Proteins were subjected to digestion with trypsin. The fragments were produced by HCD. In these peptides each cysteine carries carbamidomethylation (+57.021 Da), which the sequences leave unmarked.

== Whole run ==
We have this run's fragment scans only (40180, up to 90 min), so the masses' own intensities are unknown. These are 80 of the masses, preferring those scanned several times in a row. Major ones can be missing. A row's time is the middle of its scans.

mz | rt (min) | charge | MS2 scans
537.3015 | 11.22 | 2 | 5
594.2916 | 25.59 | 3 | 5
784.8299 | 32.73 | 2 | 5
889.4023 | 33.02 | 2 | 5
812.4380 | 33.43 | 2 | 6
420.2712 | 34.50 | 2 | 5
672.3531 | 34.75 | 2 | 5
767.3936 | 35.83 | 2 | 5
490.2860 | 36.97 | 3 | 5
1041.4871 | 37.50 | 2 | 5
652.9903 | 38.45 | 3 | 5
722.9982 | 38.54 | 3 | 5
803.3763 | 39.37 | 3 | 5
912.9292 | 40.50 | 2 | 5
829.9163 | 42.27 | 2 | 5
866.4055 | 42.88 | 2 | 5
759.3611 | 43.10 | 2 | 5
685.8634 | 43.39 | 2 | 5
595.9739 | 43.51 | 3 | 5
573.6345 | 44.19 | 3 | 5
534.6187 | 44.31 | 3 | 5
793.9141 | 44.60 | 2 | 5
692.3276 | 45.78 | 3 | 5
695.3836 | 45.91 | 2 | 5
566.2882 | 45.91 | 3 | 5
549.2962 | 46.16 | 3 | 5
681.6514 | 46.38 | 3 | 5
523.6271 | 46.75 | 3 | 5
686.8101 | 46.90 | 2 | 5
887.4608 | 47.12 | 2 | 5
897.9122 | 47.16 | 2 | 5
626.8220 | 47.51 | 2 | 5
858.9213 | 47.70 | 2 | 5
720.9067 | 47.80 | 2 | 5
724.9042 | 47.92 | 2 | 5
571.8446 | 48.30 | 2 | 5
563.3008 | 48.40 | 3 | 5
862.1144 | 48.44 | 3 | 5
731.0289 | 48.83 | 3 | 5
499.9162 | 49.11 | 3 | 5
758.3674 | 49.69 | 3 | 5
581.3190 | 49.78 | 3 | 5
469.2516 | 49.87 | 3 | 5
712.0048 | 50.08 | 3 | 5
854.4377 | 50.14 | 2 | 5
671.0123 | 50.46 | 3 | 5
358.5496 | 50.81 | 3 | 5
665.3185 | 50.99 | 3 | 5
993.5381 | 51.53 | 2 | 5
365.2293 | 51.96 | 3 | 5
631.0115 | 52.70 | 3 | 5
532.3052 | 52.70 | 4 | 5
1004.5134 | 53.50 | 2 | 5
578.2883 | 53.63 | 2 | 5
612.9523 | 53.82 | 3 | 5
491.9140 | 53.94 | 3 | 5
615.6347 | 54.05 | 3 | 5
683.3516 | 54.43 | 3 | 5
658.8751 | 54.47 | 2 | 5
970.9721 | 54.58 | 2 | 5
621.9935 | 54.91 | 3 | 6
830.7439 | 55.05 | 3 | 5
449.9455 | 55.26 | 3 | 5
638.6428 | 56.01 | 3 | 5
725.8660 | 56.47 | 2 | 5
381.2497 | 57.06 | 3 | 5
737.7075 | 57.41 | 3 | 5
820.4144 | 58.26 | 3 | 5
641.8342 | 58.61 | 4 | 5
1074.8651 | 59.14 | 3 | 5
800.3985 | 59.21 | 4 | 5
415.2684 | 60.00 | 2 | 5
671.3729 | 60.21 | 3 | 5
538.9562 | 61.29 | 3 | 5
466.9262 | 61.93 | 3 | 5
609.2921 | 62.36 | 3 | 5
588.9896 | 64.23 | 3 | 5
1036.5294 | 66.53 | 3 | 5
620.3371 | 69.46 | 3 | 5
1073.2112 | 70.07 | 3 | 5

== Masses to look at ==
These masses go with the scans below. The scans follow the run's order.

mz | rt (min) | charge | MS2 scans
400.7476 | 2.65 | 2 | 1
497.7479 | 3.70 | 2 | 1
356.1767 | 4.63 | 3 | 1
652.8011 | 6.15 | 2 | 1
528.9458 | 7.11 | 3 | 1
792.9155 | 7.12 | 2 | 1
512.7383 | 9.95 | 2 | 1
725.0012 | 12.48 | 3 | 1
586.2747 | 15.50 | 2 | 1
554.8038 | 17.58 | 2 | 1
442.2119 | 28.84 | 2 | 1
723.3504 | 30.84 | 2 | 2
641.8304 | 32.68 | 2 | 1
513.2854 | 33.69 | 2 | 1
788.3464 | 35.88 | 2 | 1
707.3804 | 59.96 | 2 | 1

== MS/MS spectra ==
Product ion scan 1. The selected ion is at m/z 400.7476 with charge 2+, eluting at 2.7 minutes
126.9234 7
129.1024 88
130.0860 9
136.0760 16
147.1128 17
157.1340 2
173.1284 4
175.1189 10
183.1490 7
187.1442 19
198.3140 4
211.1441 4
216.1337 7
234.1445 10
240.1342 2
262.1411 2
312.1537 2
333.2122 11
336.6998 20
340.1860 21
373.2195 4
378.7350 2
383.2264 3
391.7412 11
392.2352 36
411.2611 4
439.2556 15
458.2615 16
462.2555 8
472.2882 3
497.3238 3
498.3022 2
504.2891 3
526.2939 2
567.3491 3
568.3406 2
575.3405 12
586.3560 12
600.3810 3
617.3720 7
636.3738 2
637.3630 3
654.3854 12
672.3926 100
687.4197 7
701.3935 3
Peak labels: 147.11 -> y1 +K, 234.14 -> y2 +S, 333.21 -> y3 +V, 462.26 -> y4 +E, 575.34 -> y5 +L, 672.39 -> y6 +P, 336.70 -> y6++, 567.35 -> b5, 654.39 -> b6 +S, 129.10 -> y1-H2O, 130.09 -> y1-NH3, 216.13 -> y2-H2O, 636.37 -> b6-H2O, 391.74 -> p-H2O++, 392.24 -> p-NH3++, 183.15 -> internal-PL-CO, 211.14 -> internal-PL, 340.19 -> internal-PLE, 439.26 -> internal-PLEV
Proposed peptide: KPLEVSK
Match probability: 0.99

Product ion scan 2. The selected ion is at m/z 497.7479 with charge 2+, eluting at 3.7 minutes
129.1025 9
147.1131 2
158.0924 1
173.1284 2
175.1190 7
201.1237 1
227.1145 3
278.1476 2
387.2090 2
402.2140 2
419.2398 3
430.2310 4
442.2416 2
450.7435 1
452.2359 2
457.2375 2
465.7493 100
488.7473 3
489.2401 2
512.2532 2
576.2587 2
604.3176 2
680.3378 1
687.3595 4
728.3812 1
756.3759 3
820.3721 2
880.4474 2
Peak labels: 175.12 -> y1 +R, 419.24 -> y3 +PF, 604.32 -> y5 +NA, 576.26 -> b5, 820.37 -> b7 +PF, 158.09 -> y1-NH3, 402.21 -> y3-NH3, 687.36 -> y6-CH4SO, 227.11 -> b2-NH3, 512.25 -> b5-CH4SO, 756.38 -> b7-CH4SO, 465.75 -> p-CH4SO++, 488.75 -> p-H2O++, 489.24 -> p-NH3++
Proposed peptide: SRM(+15.99)NAPFR
Match probability: 0.65

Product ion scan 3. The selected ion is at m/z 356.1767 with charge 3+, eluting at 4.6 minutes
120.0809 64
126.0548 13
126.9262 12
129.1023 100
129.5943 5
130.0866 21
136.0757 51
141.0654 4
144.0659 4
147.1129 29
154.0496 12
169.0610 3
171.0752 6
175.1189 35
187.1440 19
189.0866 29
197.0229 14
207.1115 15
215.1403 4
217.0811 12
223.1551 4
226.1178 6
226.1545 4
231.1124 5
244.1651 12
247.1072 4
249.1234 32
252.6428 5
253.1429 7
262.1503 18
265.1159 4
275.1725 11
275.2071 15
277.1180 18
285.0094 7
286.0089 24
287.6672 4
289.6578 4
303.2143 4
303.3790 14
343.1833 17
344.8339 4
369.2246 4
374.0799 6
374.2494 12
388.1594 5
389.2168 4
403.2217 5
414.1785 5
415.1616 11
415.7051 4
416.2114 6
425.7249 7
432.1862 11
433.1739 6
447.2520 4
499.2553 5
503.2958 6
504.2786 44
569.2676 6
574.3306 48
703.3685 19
Peak labels: 175.12 -> y1 +R, 303.21 -> y2 +K, 374.25 -> y3 +A, 503.30 -> y4 +E, 574.33 -> y5 +A, 287.67 -> y5++, 703.37 -> y6 +E, 425.72 -> y7++ +F, 217.08 -> b2 +SE, 343.18 -> y6-H2O++, 189.09 -> a2, 120.08 -> immonium F
Proposed peptide: SEFEAEAKR
Match probability: 0.98

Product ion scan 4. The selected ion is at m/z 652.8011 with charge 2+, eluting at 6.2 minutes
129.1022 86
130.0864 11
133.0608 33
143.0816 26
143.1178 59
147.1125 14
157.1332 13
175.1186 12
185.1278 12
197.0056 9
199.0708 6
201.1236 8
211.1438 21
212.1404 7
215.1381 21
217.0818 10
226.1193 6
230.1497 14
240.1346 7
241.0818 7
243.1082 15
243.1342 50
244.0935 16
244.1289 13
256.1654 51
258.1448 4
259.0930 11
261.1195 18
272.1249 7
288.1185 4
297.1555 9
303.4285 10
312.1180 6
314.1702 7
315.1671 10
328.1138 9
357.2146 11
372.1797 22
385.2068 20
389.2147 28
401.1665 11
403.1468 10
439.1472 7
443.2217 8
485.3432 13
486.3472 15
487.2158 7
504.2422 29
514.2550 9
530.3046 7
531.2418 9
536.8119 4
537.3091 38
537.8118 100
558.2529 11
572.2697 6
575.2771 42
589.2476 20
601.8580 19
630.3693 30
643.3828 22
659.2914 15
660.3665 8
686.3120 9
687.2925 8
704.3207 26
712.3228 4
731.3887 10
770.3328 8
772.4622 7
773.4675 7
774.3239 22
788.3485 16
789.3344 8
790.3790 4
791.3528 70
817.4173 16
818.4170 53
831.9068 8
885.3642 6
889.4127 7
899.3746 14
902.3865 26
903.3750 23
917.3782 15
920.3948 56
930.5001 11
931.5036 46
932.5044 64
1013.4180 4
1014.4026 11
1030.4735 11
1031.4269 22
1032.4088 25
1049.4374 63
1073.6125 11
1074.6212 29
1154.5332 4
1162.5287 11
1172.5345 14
Peak labels: 133.06 -> y1 +N, 261.12 -> y2 +Q, 389.21 -> y3 +K, 504.24 -> y4 +D, 575.28 -> y5 +A, 704.32 -> y6 +E, 791.35 -> y7 +S, 920.39 -> y8 +E, 1049.44 -> y9 +E, 1162.53 -> y10 +I, 143.08 -> b2 +AA, 256.17 -> b3 +I, 385.21 -> b4 +E, 514.26 -> b5 +E, 1172.53 -> b11, 243.11 -> y2-H2O, 244.09 -> y2-NH3, 487.22 -> y4-NH3, 558.25 -> y5-NH3, 686.31 -> y6-H2O, 687.29 -> y6-NH3, 774.32 -> y7-NH3, 902.39 -> y8-H2O, 903.38 -> y8-NH3, 1031.43 -> y9-H2O, 1032.41 -> y9-NH3, 1154.53 -> b11-H2O, 357.21 -> a4, 288.12 -> internal-SEA, 314.17 -> internal-AIE, 315.17 -> internal-ADK, 372.18 -> internal-IEE, 403.15 -> internal-SEAD, 443.22 -> internal-ADKQ
Proposed peptide: AAIEESEADKQN
Match probability: 0.99

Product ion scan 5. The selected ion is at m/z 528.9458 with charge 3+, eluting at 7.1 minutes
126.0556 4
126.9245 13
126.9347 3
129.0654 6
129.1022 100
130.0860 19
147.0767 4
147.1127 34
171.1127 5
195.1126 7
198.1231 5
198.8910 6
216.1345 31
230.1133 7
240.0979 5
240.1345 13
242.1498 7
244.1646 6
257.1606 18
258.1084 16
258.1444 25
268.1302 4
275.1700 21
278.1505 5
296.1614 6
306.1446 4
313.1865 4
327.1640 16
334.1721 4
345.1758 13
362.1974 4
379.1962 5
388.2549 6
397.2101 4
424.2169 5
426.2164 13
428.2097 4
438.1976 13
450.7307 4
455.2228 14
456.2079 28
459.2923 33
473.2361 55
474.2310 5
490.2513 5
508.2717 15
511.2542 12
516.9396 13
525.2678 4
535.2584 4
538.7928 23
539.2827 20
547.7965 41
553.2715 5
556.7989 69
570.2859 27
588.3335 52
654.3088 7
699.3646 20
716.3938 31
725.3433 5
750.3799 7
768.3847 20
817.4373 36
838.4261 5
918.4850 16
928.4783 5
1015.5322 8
Peak labels: 147.11 -> y1 +K, 275.17 -> y2 +Q, 388.25 -> y3 +I, 459.29 -> y4 +A, 588.33 -> y5 +E, 716.39 -> y6 +Q, 817.44 -> y7 +T, 918.49 -> y8 +T, 1015.53 -> y9 +P, 508.27 -> y9++, 556.80 -> y10++ +P, 216.13 -> b2 +SK, 345.18 -> b3 +E, 473.24 -> b4 +Q, 570.29 -> b5 +P, 334.17 -> b6++ +P, 768.38 -> b7 +T, 129.10 -> y1-H2O, 130.09 -> y1-NH3, 257.16 -> y2-H2O, 258.14 -> y2-NH3, 699.36 -> y6-NH3, 547.80 -> y10-H2O++, 198.12 -> b2-H2O, 327.16 -> b3-H2O, 455.22 -> b4-H2O, 456.21 -> b4-NH3, 750.38 -> b7-H2O, 426.22 -> b8-H2O++, 195.11 -> internal-PP, 230.11 -> internal-TQ, 240.10 -> internal-EQ-H2O, 242.15 -> internal-IQ, 258.11 -> internal-EQ, 278.15 -> internal-PPT-H2O, 296.16 -> internal-PPT, 313.19 -> internal-AIQ, 424.22 -> internal-QPPT, 428.21 -> internal-PTTQ, 525.27 -> internal-PPTTQ, 654.31 -> internal-PPTTQE
Proposed peptide: SKEQPPTTQEAIQK
Match probability: 0.99

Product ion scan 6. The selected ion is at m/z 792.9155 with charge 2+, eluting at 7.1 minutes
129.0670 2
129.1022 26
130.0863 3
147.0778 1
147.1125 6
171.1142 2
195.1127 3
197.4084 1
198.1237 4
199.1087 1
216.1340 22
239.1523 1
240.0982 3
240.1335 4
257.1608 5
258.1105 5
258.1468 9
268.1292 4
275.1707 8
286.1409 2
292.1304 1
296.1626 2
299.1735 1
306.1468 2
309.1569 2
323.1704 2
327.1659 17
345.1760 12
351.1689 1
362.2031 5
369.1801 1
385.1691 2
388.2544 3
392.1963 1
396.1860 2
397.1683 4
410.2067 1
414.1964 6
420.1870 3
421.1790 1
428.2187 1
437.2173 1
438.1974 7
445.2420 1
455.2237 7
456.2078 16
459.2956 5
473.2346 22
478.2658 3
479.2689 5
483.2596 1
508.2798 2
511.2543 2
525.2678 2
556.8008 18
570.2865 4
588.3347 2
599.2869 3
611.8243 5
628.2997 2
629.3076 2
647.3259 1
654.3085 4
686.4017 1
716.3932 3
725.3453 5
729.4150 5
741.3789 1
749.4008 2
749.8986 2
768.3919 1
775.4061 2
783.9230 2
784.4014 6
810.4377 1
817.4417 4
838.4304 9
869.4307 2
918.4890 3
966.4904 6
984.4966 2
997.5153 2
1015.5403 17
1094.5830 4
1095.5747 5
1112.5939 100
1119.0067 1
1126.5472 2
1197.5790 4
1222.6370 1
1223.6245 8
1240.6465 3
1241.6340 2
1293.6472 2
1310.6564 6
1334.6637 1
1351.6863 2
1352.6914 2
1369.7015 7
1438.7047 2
Same neutral mass as scan 5, at another charge and at about the same time. Recurring here: that scan's y4, y5, y6, y7, y8, y9, y9++ and y10++.
Peak labels: 147.11 -> y1 +K, 275.17 -> y2 +Q, 388.25 -> y3 +I, 459.30 -> y4 +A, 588.33 -> y5 +E, 716.39 -> y6 +Q, 817.44 -> y7 +T, 918.49 -> y8 +T, 1015.54 -> y9 +P, 508.28 -> y9++, 1112.59 -> y10 +P, 556.80 -> y10++, 1240.65 -> y11 +Q, 1369.70 -> y12 +E, 749.40 -> y13++ +K, 216.13 -> b2 +SK, 345.18 -> b3 +E, 473.23 -> b4 +Q, 570.29 -> b5 +P, 768.39 -> b7 +PT, 869.43 -> b8 +T, 1126.55 -> b10 +QE, 1197.58 -> b11 +A, 599.29 -> b11++, 1310.66 -> b12 +I, 1438.70 -> b13 +Q, 129.10 -> y1-H2O, 130.09 -> y1-NH3, 257.16 -> y2-H2O, 258.15 -> y2-NH3, 1094.58 -> y10-H2O, 1095.57 -> y10-NH3, 1222.64 -> y11-H2O, 1223.62 -> y11-NH3, 611.82 -> y11-H2O++, 1351.69 -> y12-H2O, 198.12 -> b2-H2O, 199.11 -> b2-NH3, 327.17 -> b3-H2O, 455.22 -> b4-H2O, 456.21 -> b4-NH3, 647.33 -> b12-NH3++, 445.24 -> a4, 784.40 -> p-NH3++, 195.11 -> internal-PP, 240.10 -> internal-EQ-H2O, 258.11 -> internal-EQ, 296.16 -> internal-PPT, 323.17 -> internal-QPP, 483.26 -> internal-KEQP, 525.27 -> internal-PPTTQ, 654.31 -> internal-PPTTQE, 749.90 -> y13++ M+1, 1352.69 -> y12-H2O M+1
Proposed peptide: SKEQPPTTQEAIQK
Match probability: 0.99

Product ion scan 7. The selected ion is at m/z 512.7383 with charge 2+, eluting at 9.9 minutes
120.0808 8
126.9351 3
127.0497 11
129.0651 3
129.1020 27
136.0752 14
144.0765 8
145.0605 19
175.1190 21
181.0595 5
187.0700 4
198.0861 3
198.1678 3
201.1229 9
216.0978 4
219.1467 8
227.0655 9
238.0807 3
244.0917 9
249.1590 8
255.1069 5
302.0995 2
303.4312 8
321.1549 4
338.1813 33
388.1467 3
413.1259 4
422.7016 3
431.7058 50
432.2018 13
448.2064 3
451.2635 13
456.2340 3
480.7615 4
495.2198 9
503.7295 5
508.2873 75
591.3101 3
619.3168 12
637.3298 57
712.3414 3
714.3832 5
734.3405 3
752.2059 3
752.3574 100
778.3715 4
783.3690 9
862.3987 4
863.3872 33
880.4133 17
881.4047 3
Peak labels: 175.12 -> y1 +R, 338.18 -> y2 +Y, 451.26 -> y3 +L, 508.29 -> y4 +G, 637.33 -> y5 +E, 752.36 -> y6 +D, 880.41 -> y7 +Q, 145.06 -> b2 +GS, 388.15 -> b4 +QD, 321.15 -> y2-NH3, 619.32 -> y5-H2O, 734.34 -> y6-H2O, 862.40 -> y7-H2O, 863.39 -> y7-NH3, 431.71 -> y7-H2O++, 432.20 -> y7-NH3++, 127.05 -> b2-H2O, 255.11 -> b3-H2O, 503.73 -> p-H2O++, 187.07 -> internal-EG, 198.09 -> internal-SQ-H2O, 216.10 -> internal-SQ, 244.09 -> internal-QD, 302.10 -> internal-DEG, 136.08 -> immonium Y
Proposed peptide: GSQDEGLYR
Match probability: 0.99

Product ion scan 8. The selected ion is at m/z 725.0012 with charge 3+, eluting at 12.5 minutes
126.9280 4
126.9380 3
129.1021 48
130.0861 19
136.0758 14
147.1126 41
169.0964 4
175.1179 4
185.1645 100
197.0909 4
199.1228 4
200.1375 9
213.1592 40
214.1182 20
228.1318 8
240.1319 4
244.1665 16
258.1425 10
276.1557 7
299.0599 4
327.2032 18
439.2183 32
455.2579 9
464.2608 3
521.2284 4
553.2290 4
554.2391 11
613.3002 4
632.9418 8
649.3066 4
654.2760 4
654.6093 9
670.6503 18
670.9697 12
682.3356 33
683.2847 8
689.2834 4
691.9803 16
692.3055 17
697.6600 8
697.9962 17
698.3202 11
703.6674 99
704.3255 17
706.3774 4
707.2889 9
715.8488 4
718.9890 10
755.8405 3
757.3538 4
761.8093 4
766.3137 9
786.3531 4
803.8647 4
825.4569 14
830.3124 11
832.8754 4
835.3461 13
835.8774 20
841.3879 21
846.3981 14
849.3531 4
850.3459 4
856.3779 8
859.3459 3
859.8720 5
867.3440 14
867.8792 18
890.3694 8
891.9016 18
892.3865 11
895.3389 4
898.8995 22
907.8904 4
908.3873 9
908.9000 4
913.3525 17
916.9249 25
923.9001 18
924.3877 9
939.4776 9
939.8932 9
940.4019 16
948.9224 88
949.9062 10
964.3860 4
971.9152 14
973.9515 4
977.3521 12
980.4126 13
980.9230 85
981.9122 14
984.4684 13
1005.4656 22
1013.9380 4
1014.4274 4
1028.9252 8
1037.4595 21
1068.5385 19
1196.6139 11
Peak labels: 147.11 -> y1 +K, 276.16 -> y2 +E, 439.22 -> y3 +Y, 554.24 -> y4 +D, 683.28 -> y5 +E, 830.31 -> y6 +M(+15.99), 977.35 -> y7 +M(+15.99), 553.23 -> y8++ +K, 867.34 -> y13++, 923.90 -> y14++ +I, 980.92 -> y15++ +N, 1037.46 -> y16++ +L, 691.98 -> y16+++, 213.16 -> b2 +VL, 327.20 -> b3 +N, 825.46 -> b7, 1068.54 -> b9 +NE, 867.88 -> b14++, 1013.94 -> b16++ +YE, 129.10 -> y1-H2O, 130.09 -> y1-NH3, 258.14 -> y2-H2O, 913.35 -> y7-CH4SO, 521.23 -> y8-CH4SO++, 891.90 -> y14-CH4SO++, 948.92 -> y15-CH4SO++, 971.92 -> y15-H2O++, 1005.47 -> y16-CH4SO++, 940.40 -> b15-H2O++, 185.16 -> a2, 703.67 -> p-CH4SO+++, 718.99 -> p-H2O+++, 455.26 -> internal-LNIN, 136.08 -> immonium Y
Proposed peptide: VLNINRDNEKM(+15.99)M(+15.99)EDYEK
Match probability: 0.99

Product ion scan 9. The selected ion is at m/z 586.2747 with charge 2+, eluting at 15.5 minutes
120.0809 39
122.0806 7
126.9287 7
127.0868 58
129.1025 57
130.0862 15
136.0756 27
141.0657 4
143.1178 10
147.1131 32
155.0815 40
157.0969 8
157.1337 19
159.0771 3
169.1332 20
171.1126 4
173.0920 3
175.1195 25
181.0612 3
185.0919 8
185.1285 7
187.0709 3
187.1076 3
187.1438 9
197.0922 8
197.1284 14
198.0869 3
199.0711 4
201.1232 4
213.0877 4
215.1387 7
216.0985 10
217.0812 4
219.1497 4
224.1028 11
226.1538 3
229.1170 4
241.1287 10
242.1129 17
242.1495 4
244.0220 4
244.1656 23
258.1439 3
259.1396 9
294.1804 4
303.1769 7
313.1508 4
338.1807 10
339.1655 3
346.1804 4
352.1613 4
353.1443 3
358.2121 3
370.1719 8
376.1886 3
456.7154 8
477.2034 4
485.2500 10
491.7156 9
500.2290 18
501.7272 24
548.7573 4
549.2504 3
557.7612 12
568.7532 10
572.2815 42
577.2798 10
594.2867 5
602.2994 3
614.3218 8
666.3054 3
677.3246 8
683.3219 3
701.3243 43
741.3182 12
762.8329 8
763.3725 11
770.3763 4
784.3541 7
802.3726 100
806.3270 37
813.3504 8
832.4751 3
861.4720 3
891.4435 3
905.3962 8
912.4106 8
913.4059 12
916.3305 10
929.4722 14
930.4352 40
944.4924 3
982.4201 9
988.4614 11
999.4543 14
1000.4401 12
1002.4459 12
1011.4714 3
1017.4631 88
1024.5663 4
Peak labels: 175.12 -> y1 +R, 338.18 -> y2 +Y, 485.25 -> y3 +F, 572.28 -> y4 +S, 701.32 -> y5 +E, 802.37 -> y6 +T, 930.44 -> y7 +Q, 1017.46 -> y8 +S, 557.76 -> y9++ +P, 155.08 -> b2 +GP, 242.11 -> b3 +S, 370.17 -> b4 +Q, 784.35 -> y6-H2O, 913.41 -> y7-NH3, 456.72 -> y7-H2O++, 999.45 -> y8-H2O, 1000.44 -> y8-NH3, 500.23 -> y8-H2O++, 548.76 -> y9-H2O++, 549.25 -> y9-NH3++, 224.10 -> b3-H2O, 352.16 -> b4-H2O, 353.14 -> b4-NH3, 127.09 -> a2, 157.10 -> internal-PS-CO, 185.09 -> internal-PS, 198.09 -> internal-SQ-H2O, 199.07 -> internal-ES-H2O, 216.10 -> internal-SQ, 217.08 -> internal-ES, 313.15 -> internal-PSQ, 120.08 -> immonium F, 136.08 -> immonium Y
Proposed peptide: GPSQTESFYR
Match probability: 0.99

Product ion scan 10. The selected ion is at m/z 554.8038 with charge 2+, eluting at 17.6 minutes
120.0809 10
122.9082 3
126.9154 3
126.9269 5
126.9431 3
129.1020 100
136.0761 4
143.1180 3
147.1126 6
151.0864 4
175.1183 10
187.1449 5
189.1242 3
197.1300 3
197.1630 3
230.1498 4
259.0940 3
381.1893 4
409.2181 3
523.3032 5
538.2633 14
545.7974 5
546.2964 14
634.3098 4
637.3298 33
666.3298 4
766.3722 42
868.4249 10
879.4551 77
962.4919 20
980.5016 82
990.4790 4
Peak labels: 175.12 -> y1 +R, 409.22 -> y3 +SF, 538.26 -> y4 +E, 637.33 -> y5 +V, 766.37 -> y6 +E, 879.46 -> y7 +L, 980.50 -> y8 +T, 230.15 -> b2 +KT, 962.49 -> y8-H2O, 545.80 -> p-H2O++, 120.08 -> immonium F
Proposed peptide: KTLEVESFR
Match probability: 0.99

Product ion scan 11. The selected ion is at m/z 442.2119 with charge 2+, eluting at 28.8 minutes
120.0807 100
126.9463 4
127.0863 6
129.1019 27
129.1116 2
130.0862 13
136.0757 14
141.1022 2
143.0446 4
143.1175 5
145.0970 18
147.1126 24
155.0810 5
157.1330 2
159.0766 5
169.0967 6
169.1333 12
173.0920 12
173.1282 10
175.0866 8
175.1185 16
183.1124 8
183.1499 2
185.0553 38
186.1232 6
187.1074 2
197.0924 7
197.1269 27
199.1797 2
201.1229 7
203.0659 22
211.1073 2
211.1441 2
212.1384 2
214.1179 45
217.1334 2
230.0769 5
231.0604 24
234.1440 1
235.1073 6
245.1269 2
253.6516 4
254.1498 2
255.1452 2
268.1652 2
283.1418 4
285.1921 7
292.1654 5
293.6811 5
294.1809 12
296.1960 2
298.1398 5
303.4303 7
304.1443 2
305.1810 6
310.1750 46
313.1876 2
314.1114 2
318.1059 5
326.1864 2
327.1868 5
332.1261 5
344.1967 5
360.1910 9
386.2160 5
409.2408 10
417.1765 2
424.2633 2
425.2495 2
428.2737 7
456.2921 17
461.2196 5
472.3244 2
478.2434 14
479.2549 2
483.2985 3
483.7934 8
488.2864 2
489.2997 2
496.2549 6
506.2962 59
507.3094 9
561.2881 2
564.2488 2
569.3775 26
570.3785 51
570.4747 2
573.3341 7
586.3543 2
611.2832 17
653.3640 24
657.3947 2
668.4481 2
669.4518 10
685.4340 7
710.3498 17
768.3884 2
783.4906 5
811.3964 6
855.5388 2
Peak labels: 147.11 -> y1 +K, 310.18 -> y2 +Y, 409.24 -> y3 +V, 506.30 -> y4 +P, 253.65 -> y4++, 653.36 -> y5 +F, 327.19 -> y5++, 768.39 -> y6 +D, 231.06 -> b2 +DD, 129.10 -> y1-H2O, 130.09 -> y1-NH3, 292.17 -> y2-H2O, 488.29 -> y4-H2O, 203.07 -> a2, 344.20 -> internal-FPV, 360.19 -> internal-PVY, 120.08 -> immonium F, 136.08 -> immonium Y
Proposed peptide: DDFPVYK
Match probability: 0.99

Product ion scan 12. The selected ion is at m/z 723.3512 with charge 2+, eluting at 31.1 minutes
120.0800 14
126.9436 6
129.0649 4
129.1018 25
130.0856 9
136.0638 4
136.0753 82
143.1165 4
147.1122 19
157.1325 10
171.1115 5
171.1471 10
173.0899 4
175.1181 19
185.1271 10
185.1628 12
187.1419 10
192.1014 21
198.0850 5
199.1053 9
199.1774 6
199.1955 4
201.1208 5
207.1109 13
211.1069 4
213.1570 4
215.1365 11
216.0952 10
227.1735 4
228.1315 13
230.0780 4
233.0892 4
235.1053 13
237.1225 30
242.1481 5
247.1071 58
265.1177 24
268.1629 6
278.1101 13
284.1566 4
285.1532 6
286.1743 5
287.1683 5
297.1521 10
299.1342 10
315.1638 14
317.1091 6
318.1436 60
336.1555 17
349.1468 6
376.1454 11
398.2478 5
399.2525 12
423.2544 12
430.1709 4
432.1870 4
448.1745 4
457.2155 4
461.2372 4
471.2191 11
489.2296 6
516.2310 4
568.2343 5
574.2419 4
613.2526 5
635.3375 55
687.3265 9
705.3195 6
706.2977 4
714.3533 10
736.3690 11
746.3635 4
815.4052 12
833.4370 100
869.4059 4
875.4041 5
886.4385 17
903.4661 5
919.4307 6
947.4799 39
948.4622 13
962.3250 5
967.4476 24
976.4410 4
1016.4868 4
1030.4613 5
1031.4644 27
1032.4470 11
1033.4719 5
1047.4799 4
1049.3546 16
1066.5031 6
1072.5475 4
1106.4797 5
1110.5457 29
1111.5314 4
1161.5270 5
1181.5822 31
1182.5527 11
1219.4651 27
Peak labels: 147.11 -> y1 +K, 423.25 -> y3 +YI, 635.34 -> y5 +PD, 833.44 -> y7 +PT, 947.48 -> y8 +N, 1110.55 -> y9 +Y, 1181.58 -> y10 +A, 265.12 -> b2 +YT, 336.16 -> b3 +A, 613.25 -> b5 +YN, 129.10 -> y1-H2O, 130.09 -> y1-NH3, 247.11 -> b2-H2O, 318.14 -> b3-H2O, 237.12 -> a2, 171.11 -> internal-PT-CO, 173.09 -> internal-TA, 199.11 -> internal-PT, 207.11 -> internal-AY-CO, 235.11 -> internal-AY, 278.11 -> internal-YN, 349.15 -> internal-AYN, 489.23 -> internal-PDYI, 136.08 -> immonium Y
Proposed peptide: YTAYNPTPDYIK
Match probability: 0.99

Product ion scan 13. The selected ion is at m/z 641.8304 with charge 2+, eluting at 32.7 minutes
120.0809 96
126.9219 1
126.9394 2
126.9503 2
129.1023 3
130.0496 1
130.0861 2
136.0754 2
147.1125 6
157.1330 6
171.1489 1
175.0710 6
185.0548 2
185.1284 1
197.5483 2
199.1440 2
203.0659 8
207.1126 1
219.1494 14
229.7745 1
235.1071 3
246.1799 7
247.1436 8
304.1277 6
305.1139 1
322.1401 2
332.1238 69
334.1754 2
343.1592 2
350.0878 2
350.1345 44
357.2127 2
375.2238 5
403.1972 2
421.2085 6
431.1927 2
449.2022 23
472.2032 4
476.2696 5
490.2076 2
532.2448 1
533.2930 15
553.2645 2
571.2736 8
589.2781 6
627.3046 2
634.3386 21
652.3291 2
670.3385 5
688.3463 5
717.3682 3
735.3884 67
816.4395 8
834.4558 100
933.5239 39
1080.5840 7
Peak labels: 147.11 -> y1 +K, 246.18 -> y2 +V, 375.22 -> y3 +E, 476.27 -> y4 +T, 533.29 -> y5 +G, 634.34 -> y6 +T, 735.39 -> y7 +T, 834.46 -> y8 +V, 933.52 -> y9 +V, 1080.58 -> y10 +F, 203.07 -> b2 +DS, 350.13 -> b3 +F, 449.20 -> b4 +V, 129.10 -> y1-H2O, 130.09 -> y1-NH3, 357.21 -> y3-H2O, 816.44 -> y8-H2O, 185.05 -> b2-H2O, 332.12 -> b3-H2O, 431.19 -> b4-H2O, 175.07 -> a2, 322.14 -> a3, 421.21 -> a4, 171.15 -> internal-VV-CO, 199.14 -> internal-VV, 207.11 -> internal-SF-CO, 219.15 -> internal-FV-CO, 235.11 -> internal-SF, 247.14 -> internal-FV, 334.18 -> internal-SFV, 120.08 -> immonium F
Proposed peptide: DSFVVTTGTEVK
Match probability: 0.99

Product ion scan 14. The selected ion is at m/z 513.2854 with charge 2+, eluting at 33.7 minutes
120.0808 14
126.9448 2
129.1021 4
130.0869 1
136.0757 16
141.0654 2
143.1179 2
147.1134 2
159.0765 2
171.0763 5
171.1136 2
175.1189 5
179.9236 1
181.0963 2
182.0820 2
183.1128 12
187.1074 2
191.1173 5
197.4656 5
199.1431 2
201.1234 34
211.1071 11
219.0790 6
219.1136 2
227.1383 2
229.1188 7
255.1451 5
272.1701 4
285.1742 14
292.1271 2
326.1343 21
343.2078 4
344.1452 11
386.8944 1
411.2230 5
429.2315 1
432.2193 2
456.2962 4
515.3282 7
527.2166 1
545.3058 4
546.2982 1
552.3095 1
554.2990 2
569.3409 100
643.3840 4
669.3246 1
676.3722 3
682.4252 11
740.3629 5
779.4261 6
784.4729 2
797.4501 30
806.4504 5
Peak labels: none
Proposed peptide: none found

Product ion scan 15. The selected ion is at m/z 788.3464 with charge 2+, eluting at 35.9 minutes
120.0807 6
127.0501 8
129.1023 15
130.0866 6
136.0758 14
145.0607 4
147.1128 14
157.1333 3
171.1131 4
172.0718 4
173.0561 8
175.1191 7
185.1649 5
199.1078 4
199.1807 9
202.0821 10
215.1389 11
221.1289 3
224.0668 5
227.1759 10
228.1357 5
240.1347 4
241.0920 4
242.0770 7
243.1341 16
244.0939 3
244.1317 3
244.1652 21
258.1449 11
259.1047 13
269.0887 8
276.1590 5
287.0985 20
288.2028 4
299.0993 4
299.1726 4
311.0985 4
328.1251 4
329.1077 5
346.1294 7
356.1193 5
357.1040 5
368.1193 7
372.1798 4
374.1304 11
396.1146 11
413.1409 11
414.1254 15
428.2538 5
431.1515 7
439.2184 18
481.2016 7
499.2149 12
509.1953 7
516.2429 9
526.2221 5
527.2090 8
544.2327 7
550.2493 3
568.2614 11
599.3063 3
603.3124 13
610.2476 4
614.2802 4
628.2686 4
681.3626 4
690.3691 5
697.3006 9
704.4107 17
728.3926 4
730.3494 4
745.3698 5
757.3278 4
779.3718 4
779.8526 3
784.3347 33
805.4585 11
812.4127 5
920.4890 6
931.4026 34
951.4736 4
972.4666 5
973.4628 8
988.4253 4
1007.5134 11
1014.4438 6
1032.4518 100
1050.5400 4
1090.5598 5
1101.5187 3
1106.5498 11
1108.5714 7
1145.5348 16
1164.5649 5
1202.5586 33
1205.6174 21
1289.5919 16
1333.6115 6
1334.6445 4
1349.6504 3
Peak labels: 147.11 -> y1 +K, 276.16 -> y2 +E, 439.22 -> y3 +Y, 568.26 -> y4 +E, 697.30 -> y5 +E, 784.33 -> y6 +S, 931.40 -> y7 +F, 1032.45 -> y8 +T, 1145.53 -> y9 +I, 1202.56 -> y10 +G, 1289.59 -> y11 +S, 173.06 -> b2 +N(+0.98)G, 287.10 -> b3 +N, 374.13 -> b4 +S, 431.15 -> b5 +G, 544.23 -> b6 +I, 129.10 -> y1-H2O, 130.09 -> y1-NH3, 258.14 -> y2-H2O, 550.25 -> y4-H2O, 1014.44 -> y8-H2O, 269.09 -> b3-H2O, 356.12 -> b4-H2O, 357.10 -> b4-NH3, 413.14 -> b5-H2O, 414.13 -> b5-NH3, 526.22 -> b6-H2O, 527.21 -> b6-NH3, 145.06 -> a2, 259.10 -> a3, 516.24 -> a6, 171.11 -> internal-GI, 172.07 -> internal-GN, 202.08 -> internal-NS, 215.14 -> internal-IT, 120.08 -> immonium F, 136.08 -> immonium Y
Proposed peptide: N(+0.98)GNSGITFSEEYEK
Match probability: 0.90
Other candidates: NGN(+0.98)SGITFSEEYEK (prob. 0.05)
The peaks do not settle the modification site.

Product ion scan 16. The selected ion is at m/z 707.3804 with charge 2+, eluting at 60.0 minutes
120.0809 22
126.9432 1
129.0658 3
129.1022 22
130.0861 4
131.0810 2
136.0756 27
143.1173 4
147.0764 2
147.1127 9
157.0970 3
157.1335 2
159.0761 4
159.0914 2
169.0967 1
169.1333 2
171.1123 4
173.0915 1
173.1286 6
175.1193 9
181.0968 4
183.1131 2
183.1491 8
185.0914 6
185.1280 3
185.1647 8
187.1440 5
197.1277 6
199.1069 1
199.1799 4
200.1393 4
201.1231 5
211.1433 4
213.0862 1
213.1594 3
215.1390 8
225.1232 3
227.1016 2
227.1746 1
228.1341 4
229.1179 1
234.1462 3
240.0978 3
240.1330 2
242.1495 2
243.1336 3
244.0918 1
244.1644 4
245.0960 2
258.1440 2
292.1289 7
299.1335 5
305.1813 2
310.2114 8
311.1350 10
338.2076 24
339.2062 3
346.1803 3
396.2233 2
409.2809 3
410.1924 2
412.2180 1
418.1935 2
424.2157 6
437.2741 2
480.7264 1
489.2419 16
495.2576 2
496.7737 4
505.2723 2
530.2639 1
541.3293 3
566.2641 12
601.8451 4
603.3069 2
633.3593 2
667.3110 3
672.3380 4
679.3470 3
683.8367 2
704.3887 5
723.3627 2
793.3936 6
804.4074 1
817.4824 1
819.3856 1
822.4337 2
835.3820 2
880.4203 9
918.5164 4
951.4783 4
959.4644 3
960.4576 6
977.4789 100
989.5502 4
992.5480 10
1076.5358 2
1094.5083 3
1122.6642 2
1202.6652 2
Peak labels: 175.12 -> y1 +R, 346.18 -> y3 +GN, 566.26 -> y5 +GY, 679.35 -> y6 +L, 793.39 -> y7 +N, 880.42 -> y8 +S, 977.48 -> y9 +P, 489.24 -> y9++, 1076.54 -> y10 +V, 225.12 -> b2 +(-17.03)-QI, 338.21 -> b3 +I, 437.27 -> b4 +V, 959.46 -> y9-H2O, 960.46 -> y9-NH3, 480.73 -> y9-NH3++, 530.26 -> y10-NH3++, 197.13 -> a2, 310.21 -> a3, 409.28 -> a4, 143.12 -> internal-LG-CO, 157.10 -> internal-PS-CO, 171.11 -> internal-LG, 185.09 -> internal-PS, 185.16 -> internal-IV-CO, 199.18 -> internal-II-CO, 200.14 -> internal-NL-CO, 213.16 -> internal-IV, 227.17 -> internal-II, 228.13 -> internal-NL, 299.13 -> internal-PSN, 412.22 -> internal-PSNL, 136.08 -> immonium Y
Proposed peptide: (-17.03)-QIIVPSNLGYGNR
Match probability: 0.99
Further peaks fit a co-eluting peptide: GADNGQPIPM(+15.99)GLEVFENVSK [z=3] - 129.07 -> b2, 147.11 -> y1, 234.15 -> y2, 244.09 -> b3, 723.36 -> y6, 822.43 -> y7, 951.48 -> y8

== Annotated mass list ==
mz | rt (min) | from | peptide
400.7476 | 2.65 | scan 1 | KPLEVSK
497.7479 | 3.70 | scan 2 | SRM(+15.99)NAPFR (uncertain)
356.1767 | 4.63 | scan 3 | SEFEAEAKR
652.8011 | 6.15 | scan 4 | AAIEESEADKQN
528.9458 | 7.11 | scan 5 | SKEQPPTTQEAIQK
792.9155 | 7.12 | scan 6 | SKEQPPTTQEAIQK
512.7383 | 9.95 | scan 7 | GSQDEGLYR
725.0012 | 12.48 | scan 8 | VLNINRDNEKM(+15.99)M(+15.99)EDYEK
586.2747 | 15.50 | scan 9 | GPSQTESFYR
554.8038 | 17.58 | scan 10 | KTLEVESFR
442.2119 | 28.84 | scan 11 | DDFPVYK
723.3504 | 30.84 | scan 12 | YTAYNPTPDYIK
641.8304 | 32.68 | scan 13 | DSFVVTTGTEVK
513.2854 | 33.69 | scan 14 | unknown
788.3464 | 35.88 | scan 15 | N(+0.98)GNSGITFSEEYEK (site uncertain)
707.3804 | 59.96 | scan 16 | (-17.03)-QIIVPSNLGYGNR